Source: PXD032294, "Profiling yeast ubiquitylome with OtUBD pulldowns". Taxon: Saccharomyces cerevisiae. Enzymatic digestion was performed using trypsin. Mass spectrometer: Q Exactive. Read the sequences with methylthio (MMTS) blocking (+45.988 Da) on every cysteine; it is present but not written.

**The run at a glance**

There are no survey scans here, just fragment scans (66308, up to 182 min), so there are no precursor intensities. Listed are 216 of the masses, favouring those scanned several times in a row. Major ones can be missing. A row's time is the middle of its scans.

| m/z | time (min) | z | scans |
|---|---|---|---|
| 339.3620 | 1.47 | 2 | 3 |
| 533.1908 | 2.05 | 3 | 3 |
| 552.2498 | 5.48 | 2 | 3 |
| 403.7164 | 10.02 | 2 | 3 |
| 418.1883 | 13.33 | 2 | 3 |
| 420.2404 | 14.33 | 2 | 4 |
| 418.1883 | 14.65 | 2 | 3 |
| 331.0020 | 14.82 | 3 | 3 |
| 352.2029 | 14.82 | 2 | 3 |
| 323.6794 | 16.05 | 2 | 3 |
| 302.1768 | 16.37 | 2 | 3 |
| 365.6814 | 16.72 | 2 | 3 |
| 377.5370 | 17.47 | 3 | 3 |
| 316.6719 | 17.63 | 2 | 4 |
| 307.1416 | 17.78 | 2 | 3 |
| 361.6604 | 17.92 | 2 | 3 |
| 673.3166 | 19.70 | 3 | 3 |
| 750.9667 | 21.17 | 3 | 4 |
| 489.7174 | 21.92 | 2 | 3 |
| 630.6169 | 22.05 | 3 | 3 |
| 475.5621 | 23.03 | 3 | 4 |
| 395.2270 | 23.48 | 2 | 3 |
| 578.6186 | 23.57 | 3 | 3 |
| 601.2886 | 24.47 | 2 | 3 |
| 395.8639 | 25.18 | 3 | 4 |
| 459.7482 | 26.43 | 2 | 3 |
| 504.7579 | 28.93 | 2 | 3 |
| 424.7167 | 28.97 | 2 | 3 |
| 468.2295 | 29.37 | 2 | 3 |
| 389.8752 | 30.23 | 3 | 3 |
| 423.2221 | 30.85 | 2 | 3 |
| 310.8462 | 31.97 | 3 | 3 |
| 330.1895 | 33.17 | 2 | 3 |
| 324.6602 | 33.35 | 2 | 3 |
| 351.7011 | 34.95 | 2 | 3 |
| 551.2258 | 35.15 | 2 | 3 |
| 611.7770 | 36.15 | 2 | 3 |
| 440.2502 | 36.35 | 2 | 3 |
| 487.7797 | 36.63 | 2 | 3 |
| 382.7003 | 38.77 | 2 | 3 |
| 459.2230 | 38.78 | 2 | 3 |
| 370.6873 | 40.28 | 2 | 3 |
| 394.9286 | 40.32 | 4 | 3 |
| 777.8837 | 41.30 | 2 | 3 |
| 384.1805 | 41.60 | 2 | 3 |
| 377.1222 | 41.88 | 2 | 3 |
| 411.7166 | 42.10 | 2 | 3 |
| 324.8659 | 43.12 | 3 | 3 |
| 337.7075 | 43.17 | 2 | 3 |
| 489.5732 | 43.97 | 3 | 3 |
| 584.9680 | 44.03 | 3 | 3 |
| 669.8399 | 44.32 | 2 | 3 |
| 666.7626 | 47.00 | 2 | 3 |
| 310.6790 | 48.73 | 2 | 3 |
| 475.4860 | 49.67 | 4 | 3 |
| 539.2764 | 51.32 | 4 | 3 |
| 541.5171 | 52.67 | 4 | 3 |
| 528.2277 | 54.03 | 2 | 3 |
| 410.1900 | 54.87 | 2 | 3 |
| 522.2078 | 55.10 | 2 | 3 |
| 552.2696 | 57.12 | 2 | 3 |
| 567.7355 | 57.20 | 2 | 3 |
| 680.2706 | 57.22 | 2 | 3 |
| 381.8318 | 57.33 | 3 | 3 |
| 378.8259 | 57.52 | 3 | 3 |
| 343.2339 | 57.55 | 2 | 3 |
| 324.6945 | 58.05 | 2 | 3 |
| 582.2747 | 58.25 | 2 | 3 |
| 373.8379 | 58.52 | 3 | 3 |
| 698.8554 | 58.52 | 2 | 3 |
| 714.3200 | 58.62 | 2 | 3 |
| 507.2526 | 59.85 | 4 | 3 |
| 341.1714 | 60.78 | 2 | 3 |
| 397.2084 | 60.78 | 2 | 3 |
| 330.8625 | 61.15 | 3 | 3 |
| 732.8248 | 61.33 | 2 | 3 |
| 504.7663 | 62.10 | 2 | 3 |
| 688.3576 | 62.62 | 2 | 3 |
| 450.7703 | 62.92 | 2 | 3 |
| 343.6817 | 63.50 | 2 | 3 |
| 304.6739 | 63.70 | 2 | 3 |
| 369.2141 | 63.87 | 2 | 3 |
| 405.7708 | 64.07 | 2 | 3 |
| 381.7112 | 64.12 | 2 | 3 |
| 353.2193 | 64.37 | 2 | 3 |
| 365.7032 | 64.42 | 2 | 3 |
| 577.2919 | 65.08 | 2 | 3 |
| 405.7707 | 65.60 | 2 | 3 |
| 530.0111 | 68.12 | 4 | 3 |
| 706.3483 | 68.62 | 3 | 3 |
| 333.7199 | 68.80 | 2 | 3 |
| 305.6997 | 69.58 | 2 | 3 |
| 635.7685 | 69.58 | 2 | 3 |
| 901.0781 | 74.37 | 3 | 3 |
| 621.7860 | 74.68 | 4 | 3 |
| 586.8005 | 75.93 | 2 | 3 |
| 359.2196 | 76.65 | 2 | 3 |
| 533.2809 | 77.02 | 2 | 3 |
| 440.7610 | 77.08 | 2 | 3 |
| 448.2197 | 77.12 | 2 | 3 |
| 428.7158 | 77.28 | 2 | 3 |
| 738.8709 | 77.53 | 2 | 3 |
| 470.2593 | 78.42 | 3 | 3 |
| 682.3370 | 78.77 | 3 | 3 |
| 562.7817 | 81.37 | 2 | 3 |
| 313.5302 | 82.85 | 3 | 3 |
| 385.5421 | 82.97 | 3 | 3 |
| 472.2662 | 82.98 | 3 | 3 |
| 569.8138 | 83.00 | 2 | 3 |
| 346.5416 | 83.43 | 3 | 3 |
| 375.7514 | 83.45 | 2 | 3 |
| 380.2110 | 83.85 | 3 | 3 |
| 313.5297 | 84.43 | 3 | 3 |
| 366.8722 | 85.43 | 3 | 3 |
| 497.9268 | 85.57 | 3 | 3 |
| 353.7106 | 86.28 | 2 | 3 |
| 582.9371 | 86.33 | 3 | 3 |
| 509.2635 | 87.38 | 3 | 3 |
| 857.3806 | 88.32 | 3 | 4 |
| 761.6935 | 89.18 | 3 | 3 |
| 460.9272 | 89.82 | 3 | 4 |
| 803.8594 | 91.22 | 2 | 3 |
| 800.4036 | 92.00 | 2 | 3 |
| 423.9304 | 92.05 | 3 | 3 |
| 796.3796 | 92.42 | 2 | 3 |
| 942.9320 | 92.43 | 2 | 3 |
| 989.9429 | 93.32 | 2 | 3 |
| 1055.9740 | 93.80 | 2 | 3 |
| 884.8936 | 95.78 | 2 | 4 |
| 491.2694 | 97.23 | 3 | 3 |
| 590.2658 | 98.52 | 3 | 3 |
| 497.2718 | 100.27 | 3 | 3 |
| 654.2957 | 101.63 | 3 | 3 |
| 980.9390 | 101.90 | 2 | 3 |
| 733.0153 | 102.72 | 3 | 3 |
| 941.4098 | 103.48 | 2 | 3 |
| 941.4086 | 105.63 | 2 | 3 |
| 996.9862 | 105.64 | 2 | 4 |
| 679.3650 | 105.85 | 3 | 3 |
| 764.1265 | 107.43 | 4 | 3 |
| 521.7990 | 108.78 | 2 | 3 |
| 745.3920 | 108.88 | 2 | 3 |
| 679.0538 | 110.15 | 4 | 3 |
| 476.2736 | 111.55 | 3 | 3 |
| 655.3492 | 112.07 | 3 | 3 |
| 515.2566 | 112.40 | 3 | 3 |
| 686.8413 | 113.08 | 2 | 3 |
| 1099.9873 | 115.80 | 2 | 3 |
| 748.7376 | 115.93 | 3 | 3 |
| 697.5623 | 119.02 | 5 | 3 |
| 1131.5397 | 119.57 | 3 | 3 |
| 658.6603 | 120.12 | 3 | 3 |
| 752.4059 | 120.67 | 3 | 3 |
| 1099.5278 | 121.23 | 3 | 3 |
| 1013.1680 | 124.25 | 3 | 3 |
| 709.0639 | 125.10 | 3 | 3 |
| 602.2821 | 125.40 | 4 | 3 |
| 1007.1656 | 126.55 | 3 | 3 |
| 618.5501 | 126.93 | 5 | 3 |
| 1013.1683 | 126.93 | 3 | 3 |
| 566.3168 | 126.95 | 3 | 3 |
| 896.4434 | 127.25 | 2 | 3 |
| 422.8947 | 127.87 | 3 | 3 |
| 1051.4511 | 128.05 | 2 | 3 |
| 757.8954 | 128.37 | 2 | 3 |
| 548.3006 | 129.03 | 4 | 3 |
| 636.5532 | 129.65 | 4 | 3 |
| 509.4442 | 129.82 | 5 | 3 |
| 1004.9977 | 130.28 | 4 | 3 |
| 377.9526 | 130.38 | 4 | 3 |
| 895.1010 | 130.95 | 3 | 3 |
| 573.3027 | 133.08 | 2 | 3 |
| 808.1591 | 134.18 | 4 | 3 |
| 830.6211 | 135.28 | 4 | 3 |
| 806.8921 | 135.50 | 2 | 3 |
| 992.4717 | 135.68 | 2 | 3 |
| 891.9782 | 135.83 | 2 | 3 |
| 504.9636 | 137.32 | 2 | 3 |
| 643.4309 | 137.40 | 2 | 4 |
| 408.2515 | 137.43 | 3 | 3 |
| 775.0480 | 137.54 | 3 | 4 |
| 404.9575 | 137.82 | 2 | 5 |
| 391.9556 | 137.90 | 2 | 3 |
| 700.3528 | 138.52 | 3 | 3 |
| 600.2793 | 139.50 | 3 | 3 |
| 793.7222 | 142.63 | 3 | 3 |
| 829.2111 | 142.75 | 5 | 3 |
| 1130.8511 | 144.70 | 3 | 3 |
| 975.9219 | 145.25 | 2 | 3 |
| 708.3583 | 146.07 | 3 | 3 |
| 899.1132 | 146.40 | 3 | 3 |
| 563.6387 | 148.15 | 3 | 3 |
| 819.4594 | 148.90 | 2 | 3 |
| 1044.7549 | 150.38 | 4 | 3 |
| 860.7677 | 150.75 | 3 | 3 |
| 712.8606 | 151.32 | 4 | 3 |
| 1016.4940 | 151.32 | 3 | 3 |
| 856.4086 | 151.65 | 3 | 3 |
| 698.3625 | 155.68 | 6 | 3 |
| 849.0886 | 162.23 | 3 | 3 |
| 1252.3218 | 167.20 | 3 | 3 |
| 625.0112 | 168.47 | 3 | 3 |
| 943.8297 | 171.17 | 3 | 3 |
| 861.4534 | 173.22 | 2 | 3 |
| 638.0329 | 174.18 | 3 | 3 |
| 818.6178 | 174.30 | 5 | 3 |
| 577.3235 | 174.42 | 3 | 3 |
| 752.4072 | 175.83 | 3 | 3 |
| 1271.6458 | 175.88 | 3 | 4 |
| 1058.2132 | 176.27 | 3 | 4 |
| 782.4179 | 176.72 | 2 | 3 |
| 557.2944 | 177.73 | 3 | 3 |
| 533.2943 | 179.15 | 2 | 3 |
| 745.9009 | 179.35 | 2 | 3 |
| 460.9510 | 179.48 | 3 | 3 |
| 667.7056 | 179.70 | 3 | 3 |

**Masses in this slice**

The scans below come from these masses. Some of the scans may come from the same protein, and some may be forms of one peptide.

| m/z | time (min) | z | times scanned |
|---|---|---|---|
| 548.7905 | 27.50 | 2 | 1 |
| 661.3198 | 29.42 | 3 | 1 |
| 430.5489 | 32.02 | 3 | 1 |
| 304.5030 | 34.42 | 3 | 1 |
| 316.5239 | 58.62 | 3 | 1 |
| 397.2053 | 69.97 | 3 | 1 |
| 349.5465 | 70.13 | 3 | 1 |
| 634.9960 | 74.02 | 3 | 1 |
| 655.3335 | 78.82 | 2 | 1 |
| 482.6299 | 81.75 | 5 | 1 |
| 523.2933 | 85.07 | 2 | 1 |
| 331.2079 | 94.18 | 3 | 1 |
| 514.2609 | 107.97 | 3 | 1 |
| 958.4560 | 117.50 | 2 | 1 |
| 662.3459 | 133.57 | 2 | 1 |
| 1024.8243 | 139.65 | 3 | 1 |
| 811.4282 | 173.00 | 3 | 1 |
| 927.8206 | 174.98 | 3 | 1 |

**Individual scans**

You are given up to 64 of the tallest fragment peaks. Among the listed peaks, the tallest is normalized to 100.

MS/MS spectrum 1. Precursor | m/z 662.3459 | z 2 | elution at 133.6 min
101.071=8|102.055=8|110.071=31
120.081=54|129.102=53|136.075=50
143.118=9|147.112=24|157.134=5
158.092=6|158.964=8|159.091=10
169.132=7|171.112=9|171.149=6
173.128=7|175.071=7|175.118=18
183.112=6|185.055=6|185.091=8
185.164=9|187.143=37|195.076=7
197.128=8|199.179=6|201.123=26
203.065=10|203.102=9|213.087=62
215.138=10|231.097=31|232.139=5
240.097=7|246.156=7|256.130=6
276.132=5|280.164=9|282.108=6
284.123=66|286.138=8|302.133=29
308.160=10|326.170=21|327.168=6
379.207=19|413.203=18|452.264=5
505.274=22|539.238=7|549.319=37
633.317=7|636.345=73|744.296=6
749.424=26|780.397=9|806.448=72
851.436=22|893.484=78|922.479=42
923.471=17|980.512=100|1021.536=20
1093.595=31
First choice: ETLSSGLSGIFGR
Est. probability: 99%
Source protein: Protein MUK1 (MUK1, Q02866)
Identified fragments: a1 102.055 | immonium F 120.081 | internal GL-CO 143.118 | y1-NH3 158.092 | internal GL 171.112 | internal LS-CO 173.128 | internal SS 175.071 | y1 175.118 | internal LS-H2O 183.112 | internal TL-CO 187.143 | internal TL-H2O 197.128 | internal LS 201.123 | a2 203.102 | b2-H2O 213.087 | internal TL 215.138 | b2 231.097 | y2 232.139 | b3-H2O 326.170 | y3 379.207 | b4-H2O 413.203 | y6 636.345 | y7 749.424 | y8 806.448 | y9 893.484 | y10 980.512 | y11 1093.595

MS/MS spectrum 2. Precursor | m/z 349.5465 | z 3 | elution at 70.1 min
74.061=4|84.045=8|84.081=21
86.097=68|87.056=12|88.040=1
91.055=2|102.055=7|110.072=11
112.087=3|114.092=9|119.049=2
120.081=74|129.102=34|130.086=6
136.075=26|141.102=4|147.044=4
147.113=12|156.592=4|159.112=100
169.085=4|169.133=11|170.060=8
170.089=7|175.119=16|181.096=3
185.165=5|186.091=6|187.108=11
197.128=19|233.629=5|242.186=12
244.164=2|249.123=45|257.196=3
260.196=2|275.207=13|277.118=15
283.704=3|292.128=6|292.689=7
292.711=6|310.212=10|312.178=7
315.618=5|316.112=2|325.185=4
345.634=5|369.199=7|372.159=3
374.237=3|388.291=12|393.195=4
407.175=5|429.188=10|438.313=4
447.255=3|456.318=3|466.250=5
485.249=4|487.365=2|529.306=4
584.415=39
First choice: SVFEPVIKK
Est. probability: 99%
Source protein: Histone deacetylase RPD3 (RPD3, P32561)
Identified fragments: y1++ 74.061 | immonium E-H2O 84.045 | immonium K-NH3 84.081 | immonium L/I 86.097 | immonium E 102.055 | immonium F 120.081 | y1-H2O 129.102 | y1-NH3 130.086 | y1 147.113 | a2 159.112 | internal PV-CO 169.133 | b2 187.108 | internal PV 197.128 | internal IK 242.186 | internal FE-CO 249.123 | y2-H2O 257.196 | y2 275.207 | internal FE 277.118 | y5++ 292.711 | internal PVI 310.212 | y3 388.291 | y4 487.365 | y5 584.415

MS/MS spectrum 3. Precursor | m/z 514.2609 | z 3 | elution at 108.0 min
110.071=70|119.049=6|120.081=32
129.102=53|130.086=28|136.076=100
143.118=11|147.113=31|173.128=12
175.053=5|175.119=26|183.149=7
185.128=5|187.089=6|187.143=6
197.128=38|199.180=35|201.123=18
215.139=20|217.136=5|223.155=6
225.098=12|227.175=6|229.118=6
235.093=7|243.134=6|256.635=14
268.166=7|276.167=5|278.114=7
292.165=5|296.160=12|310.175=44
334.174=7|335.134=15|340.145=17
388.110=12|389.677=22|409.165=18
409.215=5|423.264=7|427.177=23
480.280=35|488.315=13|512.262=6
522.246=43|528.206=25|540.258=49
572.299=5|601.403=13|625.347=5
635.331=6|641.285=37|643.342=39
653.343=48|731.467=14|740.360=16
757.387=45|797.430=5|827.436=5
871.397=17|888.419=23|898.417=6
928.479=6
First choice: MAHSLIMNYGLYK
Est. probability: 99%
Source protein: Histone deacetylase RPD3 (RPD3, P32561)
Identified fragments: immonium H 110.071 | y1-H2O 129.102 | y1-NH3 130.086 | immonium Y 136.076 | y1 147.113 | internal SL-CO 173.128 | internal LI-CO 199.180 | internal SL 201.123 | internal HS 225.098 | internal LI 227.175 | internal NY 278.114 | y2-H2O 292.165 | y2 310.175 | internal YGL 334.174 | internal NYG 335.134 | b3 340.145 | b4-H2O 409.165 | internal AHSL 409.215 | y3 423.264 | b4 427.177 | y4 480.280 | a5 512.262 | b5-H2O 522.246 | b5 540.258 | a6 625.347 | b6-H2O 635.331 | y5 643.342 | b6 653.343 | y6-NH3 740.360 | y6 757.387 | y7-NH3 871.397 | y7 888.419 | b8 898.417

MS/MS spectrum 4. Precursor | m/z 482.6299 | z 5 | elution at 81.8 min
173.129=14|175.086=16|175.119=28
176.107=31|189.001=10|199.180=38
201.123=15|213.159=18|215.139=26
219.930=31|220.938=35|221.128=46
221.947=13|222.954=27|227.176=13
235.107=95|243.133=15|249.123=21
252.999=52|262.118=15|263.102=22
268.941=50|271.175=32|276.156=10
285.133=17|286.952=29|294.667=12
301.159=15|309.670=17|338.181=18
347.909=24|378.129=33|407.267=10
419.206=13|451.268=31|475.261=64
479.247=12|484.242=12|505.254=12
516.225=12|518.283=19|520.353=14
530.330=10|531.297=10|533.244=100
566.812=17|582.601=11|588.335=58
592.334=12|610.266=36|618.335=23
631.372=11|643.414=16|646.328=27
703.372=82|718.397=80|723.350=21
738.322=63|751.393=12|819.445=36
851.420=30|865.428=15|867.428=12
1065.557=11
First choice: FRDNIETSEDHSLNYHIYR
Est. probability: 99%
Source protein: Essential nuclear protein 1 (ENP1, P38333)
Identified fragments: y1 175.119 | y4++ 294.667 | y2 338.181 | b3 419.206 | y3 451.268 | a4 505.254 | b4-NH3 516.225 | b4 533.244 | y4 588.335 | a5 618.335 | b5 646.328 | y5 751.393 | y6 865.428 | y8 1065.557

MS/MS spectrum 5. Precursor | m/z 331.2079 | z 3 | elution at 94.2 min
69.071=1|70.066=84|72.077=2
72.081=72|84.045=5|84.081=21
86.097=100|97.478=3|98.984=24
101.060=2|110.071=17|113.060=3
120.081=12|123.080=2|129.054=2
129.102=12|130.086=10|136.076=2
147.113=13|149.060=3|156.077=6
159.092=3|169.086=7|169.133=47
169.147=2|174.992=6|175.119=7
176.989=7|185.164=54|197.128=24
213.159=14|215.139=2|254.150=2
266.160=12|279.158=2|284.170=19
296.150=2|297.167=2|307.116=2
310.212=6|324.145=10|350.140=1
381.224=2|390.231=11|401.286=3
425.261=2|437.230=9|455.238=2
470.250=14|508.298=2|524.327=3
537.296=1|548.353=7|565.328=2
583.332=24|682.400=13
First choice: VLPVIWHK
Est. probability: 99%
Source protein: Essential nuclear protein 1 (ENP1, P38333)
Identified fragments: immonium P 70.066 | immonium V 72.081 | immonium K-NH3 84.081 | immonium L/I 86.097 | immonium H 110.071 | y1-H2O 129.102 | y1-NH3 130.086 | y1 147.113 | immonium W 159.092 | internal PV-CO 169.133 | a2 185.164 | internal PV 197.128 | b2 213.159 | y2-H2O 266.160 | y2 284.170 | internal WH-CO 296.150 | b3 310.212 | internal WH 324.145 | y6++ 390.231 | internal IWH 437.230 | y3 470.250 | y4 583.332 | y5 682.400

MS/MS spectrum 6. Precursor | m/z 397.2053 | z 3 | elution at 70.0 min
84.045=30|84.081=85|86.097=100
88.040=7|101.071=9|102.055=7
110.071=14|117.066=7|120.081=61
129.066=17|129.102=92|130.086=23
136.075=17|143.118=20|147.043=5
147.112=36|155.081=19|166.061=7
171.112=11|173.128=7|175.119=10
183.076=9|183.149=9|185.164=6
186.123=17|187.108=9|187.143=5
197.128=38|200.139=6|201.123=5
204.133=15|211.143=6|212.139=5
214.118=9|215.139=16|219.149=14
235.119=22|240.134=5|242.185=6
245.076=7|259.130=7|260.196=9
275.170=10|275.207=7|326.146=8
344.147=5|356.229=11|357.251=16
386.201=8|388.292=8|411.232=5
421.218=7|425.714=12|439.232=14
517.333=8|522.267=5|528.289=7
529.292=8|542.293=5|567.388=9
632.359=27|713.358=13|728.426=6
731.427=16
First choice: EIPHFYQAGK
Est. probability: 99%
Source protein: Exocyst complex component SEC8 (SEC8, P32855)
Identified fragments: immonium E-H2O 84.045 | immonium K-NH3 84.081 | immonium L/I 86.097 | immonium Q 101.071 | a1 102.055 | immonium H 110.071 | immonium F 120.081 | y1-H2O 129.102 | y1-NH3 130.086 | immonium Y 136.075 | y1 147.112 | y2-H2O 186.123 | y2-NH3 187.108 | y2 204.133 | a2 215.139 | y3 275.170 | y4-NH3 386.201 | y7++ 425.714 | y9-NH3++ 522.267 | y6 713.358
Likely co-fragmented peptide: KNIADVM[+15.9949]TKPLPIK, 4+, precursor 396.73. Ions: y2 260.196 | b3 356.229 | y3 357.251 | b5 542.293 | y5 567.388

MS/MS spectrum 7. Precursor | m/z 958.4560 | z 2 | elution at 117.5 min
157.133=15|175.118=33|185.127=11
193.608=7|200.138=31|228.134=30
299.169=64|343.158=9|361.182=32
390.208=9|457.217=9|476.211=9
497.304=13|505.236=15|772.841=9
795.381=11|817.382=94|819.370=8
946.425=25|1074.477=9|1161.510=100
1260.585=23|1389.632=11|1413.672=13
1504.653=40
First choice: AINIDEVSQEPMLDADR
Est. probability: 99%
Source protein: Exocyst complex component SEC8 (SEC8, P32855)
Identified fragments: a2 157.133 | y1 175.118 | b2 185.127 | internal IN-CO 200.138 | internal IN 228.134 | b3 299.169 | internal NID 343.158 | y3 361.182 | y4 476.211 | y7 817.382 | y8 946.425 | y9 1074.477 | y10 1161.510 | y11 1260.585 | y12 1389.632 | y13 1504.653

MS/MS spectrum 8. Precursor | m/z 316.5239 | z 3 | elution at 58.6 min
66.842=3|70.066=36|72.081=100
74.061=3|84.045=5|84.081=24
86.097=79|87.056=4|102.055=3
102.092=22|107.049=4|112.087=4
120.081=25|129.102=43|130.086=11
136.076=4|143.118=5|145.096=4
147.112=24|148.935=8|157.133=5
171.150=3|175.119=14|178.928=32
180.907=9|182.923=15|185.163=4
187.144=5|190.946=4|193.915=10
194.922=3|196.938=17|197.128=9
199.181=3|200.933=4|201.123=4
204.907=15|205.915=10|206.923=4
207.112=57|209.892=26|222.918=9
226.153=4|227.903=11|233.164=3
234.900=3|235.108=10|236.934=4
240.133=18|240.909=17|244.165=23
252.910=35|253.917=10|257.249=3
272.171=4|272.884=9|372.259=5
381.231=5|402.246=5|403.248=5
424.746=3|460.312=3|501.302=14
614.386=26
First choice: VSFLEKPK
Est. probability: 99%
Source protein: Nucleoporin POM152 (POM152, P39685)
Identified fragments: immonium P 70.066 | immonium V 72.081 | y1++ 74.061 | immonium E-H2O 84.045 | immonium K-NH3 84.081 | immonium L/I 86.097 | immonium E 102.055 | immonium F 120.081 | y1-H2O 129.102 | y1-NH3 130.086 | y1 147.112 | y2-H2O 226.153 | y2 244.165 | y3 372.259 | y6++ 381.231 | y7++ 424.746 | y4 501.302 | y5 614.386

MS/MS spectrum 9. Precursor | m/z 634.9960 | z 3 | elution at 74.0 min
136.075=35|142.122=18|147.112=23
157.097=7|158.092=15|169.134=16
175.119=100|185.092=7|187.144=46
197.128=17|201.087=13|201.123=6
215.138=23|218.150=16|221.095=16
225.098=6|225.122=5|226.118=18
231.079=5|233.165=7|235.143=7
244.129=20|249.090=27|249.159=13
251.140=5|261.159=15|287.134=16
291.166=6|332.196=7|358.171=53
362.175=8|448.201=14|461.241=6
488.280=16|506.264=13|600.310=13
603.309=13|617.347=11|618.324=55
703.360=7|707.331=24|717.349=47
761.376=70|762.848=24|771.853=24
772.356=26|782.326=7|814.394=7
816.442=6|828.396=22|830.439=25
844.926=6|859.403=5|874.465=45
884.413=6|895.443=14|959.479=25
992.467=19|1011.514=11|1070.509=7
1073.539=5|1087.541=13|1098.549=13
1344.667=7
First choice: ITTDKGSLQELNDNNLK
Est. probability: 98%
Source protein: Exocyst complex component SEC8 (SEC8, P32855)
Identified fragments: y1 147.112 | a2 187.144 | b2-H2O 197.128 | b2 215.138 | y4 488.280 | y5 603.309 | b7 703.360 | y6 717.349 | b8 816.442 | y7 830.439 | y15++ 844.926 | y16++ 895.443 | y8 959.479 | y9-NH3 1070.509 | b10 1073.539 | y9 1087.541 | y12 1344.667

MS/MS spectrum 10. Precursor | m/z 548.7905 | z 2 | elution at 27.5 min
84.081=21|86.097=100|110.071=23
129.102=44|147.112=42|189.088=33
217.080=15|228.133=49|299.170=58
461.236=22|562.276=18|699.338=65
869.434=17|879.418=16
First choice: LNAVHTANEK
Est. probability: 99%
Source protein: Exocyst complex component SEC8 (SEC8, P32855)
Identified fragments: immonium K-NH3 84.081 | immonium L/I 86.097 | immonium H 110.071 | y1-H2O 129.102 | y1 147.112 | b2 228.133 | b3 299.170 | y4 461.236 | y5 562.276 | y6 699.338 | y8 869.434

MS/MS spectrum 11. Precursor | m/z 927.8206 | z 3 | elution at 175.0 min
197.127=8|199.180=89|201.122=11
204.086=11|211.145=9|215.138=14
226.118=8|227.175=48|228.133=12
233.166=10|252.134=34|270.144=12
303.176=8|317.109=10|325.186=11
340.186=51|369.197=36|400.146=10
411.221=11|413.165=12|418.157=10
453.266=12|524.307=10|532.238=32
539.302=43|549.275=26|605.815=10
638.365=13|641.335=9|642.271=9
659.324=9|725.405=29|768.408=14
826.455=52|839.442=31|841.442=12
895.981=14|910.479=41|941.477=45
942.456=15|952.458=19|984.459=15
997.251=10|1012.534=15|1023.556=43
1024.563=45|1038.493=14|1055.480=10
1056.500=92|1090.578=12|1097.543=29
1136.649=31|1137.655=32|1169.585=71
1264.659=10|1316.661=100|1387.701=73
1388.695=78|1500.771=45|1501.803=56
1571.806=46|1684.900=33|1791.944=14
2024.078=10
First choice: ILSDNTNPLELALAFLDDTSVGLGHR
Est. probability: 99%
Source protein: Exocyst complex component SEC8 (SEC8, P32855)
Identified fragments: a2 199.180 | internal LS 201.122 | internal PL 211.145 | b2 227.175 | internal GLG 228.133 | internal SDN 317.109 | internal NPL 325.186 | internal PLE 340.186 | y3 369.197 | b4-H2O 411.221 | internal SDNT 418.157 | internal PLEL 453.266 | internal PLELA 524.307 | y5 539.302 | y6 638.365 | y7 725.405 | y8 826.455 | y9 941.477 | y19++ 1012.534 | y10-H2O 1038.493 | y10 1056.500 | b10 1097.543 | y11 1169.585 | y12 1316.661 | y13 1387.701 | y13 isotope 1388.695 | y14 1500.771 | y15 1571.806 | y16 1684.900 | y19 2024.078

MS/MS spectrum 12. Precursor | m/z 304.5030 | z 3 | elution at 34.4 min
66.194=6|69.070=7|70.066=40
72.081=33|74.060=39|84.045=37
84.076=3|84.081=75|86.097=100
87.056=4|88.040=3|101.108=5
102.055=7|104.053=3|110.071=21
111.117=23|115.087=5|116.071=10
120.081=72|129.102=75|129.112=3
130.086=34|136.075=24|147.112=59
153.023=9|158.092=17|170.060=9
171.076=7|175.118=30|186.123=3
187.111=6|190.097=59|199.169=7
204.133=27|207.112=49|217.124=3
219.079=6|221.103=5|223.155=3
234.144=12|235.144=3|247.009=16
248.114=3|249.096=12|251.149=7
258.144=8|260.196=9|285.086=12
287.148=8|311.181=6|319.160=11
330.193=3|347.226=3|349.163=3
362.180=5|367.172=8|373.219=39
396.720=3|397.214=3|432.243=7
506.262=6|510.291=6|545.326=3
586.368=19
First choice: TQHILDGK
Est. probability: 99%
Source protein: Nuclear polyadenylated RNA-binding protein 4 (HRP1, Q99383)
Identified fragments: y1++ 74.060 | immonium Q-NH3 84.045 | immonium K-NH3 84.081 | immonium L/I 86.097 | immonium D 88.040 | immonium K 101.108 | immonium H 110.071 | y1-H2O 129.102 | y1-NH3 130.086 | y1 147.112 | y2-H2O 186.123 | y2 204.133 | y3 319.160 | b3-H2O 349.163 | b3 367.172 | y7-H2O++ 396.720 | y7-NH3++ 397.214 | y4 432.243 | y5 545.326

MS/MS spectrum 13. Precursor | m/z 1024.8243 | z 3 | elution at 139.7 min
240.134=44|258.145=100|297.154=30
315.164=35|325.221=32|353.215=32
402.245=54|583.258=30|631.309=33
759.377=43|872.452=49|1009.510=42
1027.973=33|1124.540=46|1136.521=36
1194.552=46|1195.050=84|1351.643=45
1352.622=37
First choice: GLSINSLSETQQSAMNSSLDHLQNDLNR
Est. probability: 90%
Source protein: Exocyst complex component SEC8 (SEC8, P32855)
Identified fragments: b3-H2O 240.134 | b3 258.145 | internal SIN-H2O 297.154 | internal SIN 315.164 | b4-H2O 353.215 | y3 402.245 | y5 631.309 | y6 759.377 | y7 872.452 | y8 1009.510 | y9 1124.540 | y21++ 1194.552 | y21++ isotope 1195.050 | y24++ 1351.643

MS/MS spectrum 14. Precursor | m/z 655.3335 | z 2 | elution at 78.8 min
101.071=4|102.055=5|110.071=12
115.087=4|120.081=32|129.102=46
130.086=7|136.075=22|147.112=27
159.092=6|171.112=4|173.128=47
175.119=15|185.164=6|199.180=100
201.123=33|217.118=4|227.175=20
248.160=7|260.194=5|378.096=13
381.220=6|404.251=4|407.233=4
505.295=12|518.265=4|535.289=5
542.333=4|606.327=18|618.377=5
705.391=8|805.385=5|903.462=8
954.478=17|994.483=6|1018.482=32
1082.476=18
First choice: KVQVSCNTKEK
Est. probability: 90%
Source protein: Alpha-mannosidase (AMS1, P22855)
Identified fragments: immonium Q 101.071 | immonium E 102.055 | y1-H2O 129.102 | y1-NH3 130.086 | y1 147.112 | y3 404.251 | y4 505.295 | b5 542.333 | b7 805.385 | y9 1082.476

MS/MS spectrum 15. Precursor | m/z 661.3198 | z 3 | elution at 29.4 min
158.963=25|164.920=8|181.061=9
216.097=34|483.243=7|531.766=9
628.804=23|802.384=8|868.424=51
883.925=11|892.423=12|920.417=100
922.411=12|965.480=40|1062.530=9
First choice: SQYSRPSNPPPSSAHQNK
Est. probability: 60%
Source protein: Lipid-anchored plasma membrane protein CPP1 (CPP1, P38216), if the peptide is right
Identified fragments: b2 216.097 | y9++ 483.243 | y10++ 531.766 | y8 868.424 | y16++ 883.925 | a8 892.423 | b8 920.417 | y9 965.480 | y10 1062.530

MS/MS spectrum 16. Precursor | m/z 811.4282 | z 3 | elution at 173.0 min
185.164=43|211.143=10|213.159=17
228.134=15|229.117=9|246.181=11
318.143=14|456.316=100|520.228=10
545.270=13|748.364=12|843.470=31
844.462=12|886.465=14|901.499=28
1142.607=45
First choice: VLCGTPGYINLLDALNSWPLVK
Est. probability: 90%
Source protein: Bifunctional purine biosynthesis protein ADE16 (ADE16, P54113)
Identified fragments: a2 185.164 | internal PL 211.143 | b2 213.159 | internal IN 228.134 | internal LD 229.117 | y2 246.181 | internal PGY 318.143 | y4 456.316 | b5 520.228 | internal PGYIN 545.270 | y7 843.470 | y10 1142.607

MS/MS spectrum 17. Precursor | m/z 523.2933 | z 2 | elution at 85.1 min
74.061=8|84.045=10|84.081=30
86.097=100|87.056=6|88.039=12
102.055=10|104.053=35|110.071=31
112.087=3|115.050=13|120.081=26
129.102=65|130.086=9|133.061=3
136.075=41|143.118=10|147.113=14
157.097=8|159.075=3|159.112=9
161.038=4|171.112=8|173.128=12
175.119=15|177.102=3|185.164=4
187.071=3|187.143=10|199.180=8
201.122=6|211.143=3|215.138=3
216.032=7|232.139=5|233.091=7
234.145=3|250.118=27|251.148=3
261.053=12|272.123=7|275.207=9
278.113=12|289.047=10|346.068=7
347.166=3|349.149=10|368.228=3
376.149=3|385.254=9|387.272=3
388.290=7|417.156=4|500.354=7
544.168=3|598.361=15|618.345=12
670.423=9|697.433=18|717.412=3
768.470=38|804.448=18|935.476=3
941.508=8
First choice: NYAVNVPLR
Est. probability: 99%
Source protein: Histone deacetylase RPD3 (RPD3, P32561)
Identified fragments: immonium L/I 86.097 | a1 87.056 | immonium R-NH3 112.087 | immonium Y 136.075 | y1 175.119 | a2 250.118 | b2 278.113 | b3 349.149 | y3-NH3 368.228 | y3 385.254 | y5 598.361 | y6 697.433 | y7 768.470

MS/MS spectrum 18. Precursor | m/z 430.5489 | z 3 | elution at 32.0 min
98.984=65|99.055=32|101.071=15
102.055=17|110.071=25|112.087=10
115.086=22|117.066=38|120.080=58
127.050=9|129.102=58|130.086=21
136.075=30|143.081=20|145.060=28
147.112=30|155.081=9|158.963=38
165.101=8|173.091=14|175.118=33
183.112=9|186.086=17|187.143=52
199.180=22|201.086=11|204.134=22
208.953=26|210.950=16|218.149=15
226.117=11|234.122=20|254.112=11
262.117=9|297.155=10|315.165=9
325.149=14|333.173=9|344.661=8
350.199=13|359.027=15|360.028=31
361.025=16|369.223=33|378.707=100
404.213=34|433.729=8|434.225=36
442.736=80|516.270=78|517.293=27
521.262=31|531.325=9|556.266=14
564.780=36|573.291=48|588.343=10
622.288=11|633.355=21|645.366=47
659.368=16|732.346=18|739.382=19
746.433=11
First choice: GSNFQGSSRPPR
Est. probability: 99%
Source protein: Eukaryotic translation initiation factor 4B (TIF3, P34167)
Identified fragments: immonium Q 101.071 | immonium R-NH3 112.087 | a2 117.066 | immonium F 120.080 | b2-H2O 127.050 | b2 145.060 | y1 175.118 | y6++ 350.199 | y3 369.223 | y7++ 378.707 | y8-H2O++ 433.729 | y8-NH3++ 434.225 | y8++ 442.736 | y9++ 516.270 | y10-NH3++ 564.780 | y10++ 573.291 | y7-NH3 739.382
Likely co-fragmented peptide: EAAAIAEGK, 2+, precursor 430.23. Ions: y1 147.112 | b2 201.086 | y2 204.134 | y3 333.173 | y4 404.213 | y5 517.293 | y7 659.368

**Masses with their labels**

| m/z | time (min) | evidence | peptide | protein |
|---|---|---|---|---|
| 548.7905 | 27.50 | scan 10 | LNAVHTANEK | SEC8 |
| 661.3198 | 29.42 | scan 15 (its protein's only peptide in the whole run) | SQYSRPSNPPPSSAHQNK (uncertain) | CPP1, if the peptide is right (rests on one peptide) |
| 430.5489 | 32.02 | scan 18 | GSNFQGSSRPPR | TIF3 |
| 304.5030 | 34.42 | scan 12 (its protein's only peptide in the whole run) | TQHILDGK | HRP1 (rests on one peptide) |
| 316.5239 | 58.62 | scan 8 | VSFLEKPK | POM152 |
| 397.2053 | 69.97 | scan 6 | EIPHFYQAGK | SEC8 |
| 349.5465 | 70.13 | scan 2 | SVFEPVIKK | RPD3 |
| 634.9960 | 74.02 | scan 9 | ITTDKGSLQELNDNNLK | SEC8 |
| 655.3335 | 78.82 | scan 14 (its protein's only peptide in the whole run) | KVQVSCNTKEK | AMS1 (rests on one peptide) |
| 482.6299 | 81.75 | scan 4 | FRDNIETSEDHSLNYHIYR | ENP1 |
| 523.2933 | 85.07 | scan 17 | NYAVNVPLR | RPD3 |
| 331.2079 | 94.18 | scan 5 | VLPVIWHK | ENP1 |
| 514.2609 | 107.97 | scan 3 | MAHSLIMNYGLYK | RPD3 |
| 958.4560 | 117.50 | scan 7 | AINIDEVSQEPMLDADR | SEC8 |
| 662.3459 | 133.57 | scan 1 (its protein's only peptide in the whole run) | ETLSSGLSGIFGR | MUK1 (rests on one peptide) |
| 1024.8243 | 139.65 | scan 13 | GLSINSLSETQQSAMNSSLDHLQNDLNR | SEC8 |
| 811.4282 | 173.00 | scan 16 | VLCGTPGYINLLDALNSWPLVK | ADE16 |
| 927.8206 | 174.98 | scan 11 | ILSDNTNPLELALAFLDDTSVGLGHR | SEC8 |

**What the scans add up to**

- Scans 2, 3 and 17: 3 peptides of Histone deacetylase RPD3 (RPD3, P32561). These scans cover residues 47-59, 231-239 and 249-257 of its 433 residues.
- Scans 4 and 5: 2 peptides of Essential nuclear protein 1 (ENP1, P38333). These scans cover residues 287-305 and 412-419 of its 483 residues.
- Scans 6, 7, 9, 10, 11 and 13: 6 peptides of Exocyst complex component SEC8 (SEC8, P32855). These scans cover residues 14-41, 49-74, 135-151, 724-733, 769-785 and 1056-1065 of its 1065 residues.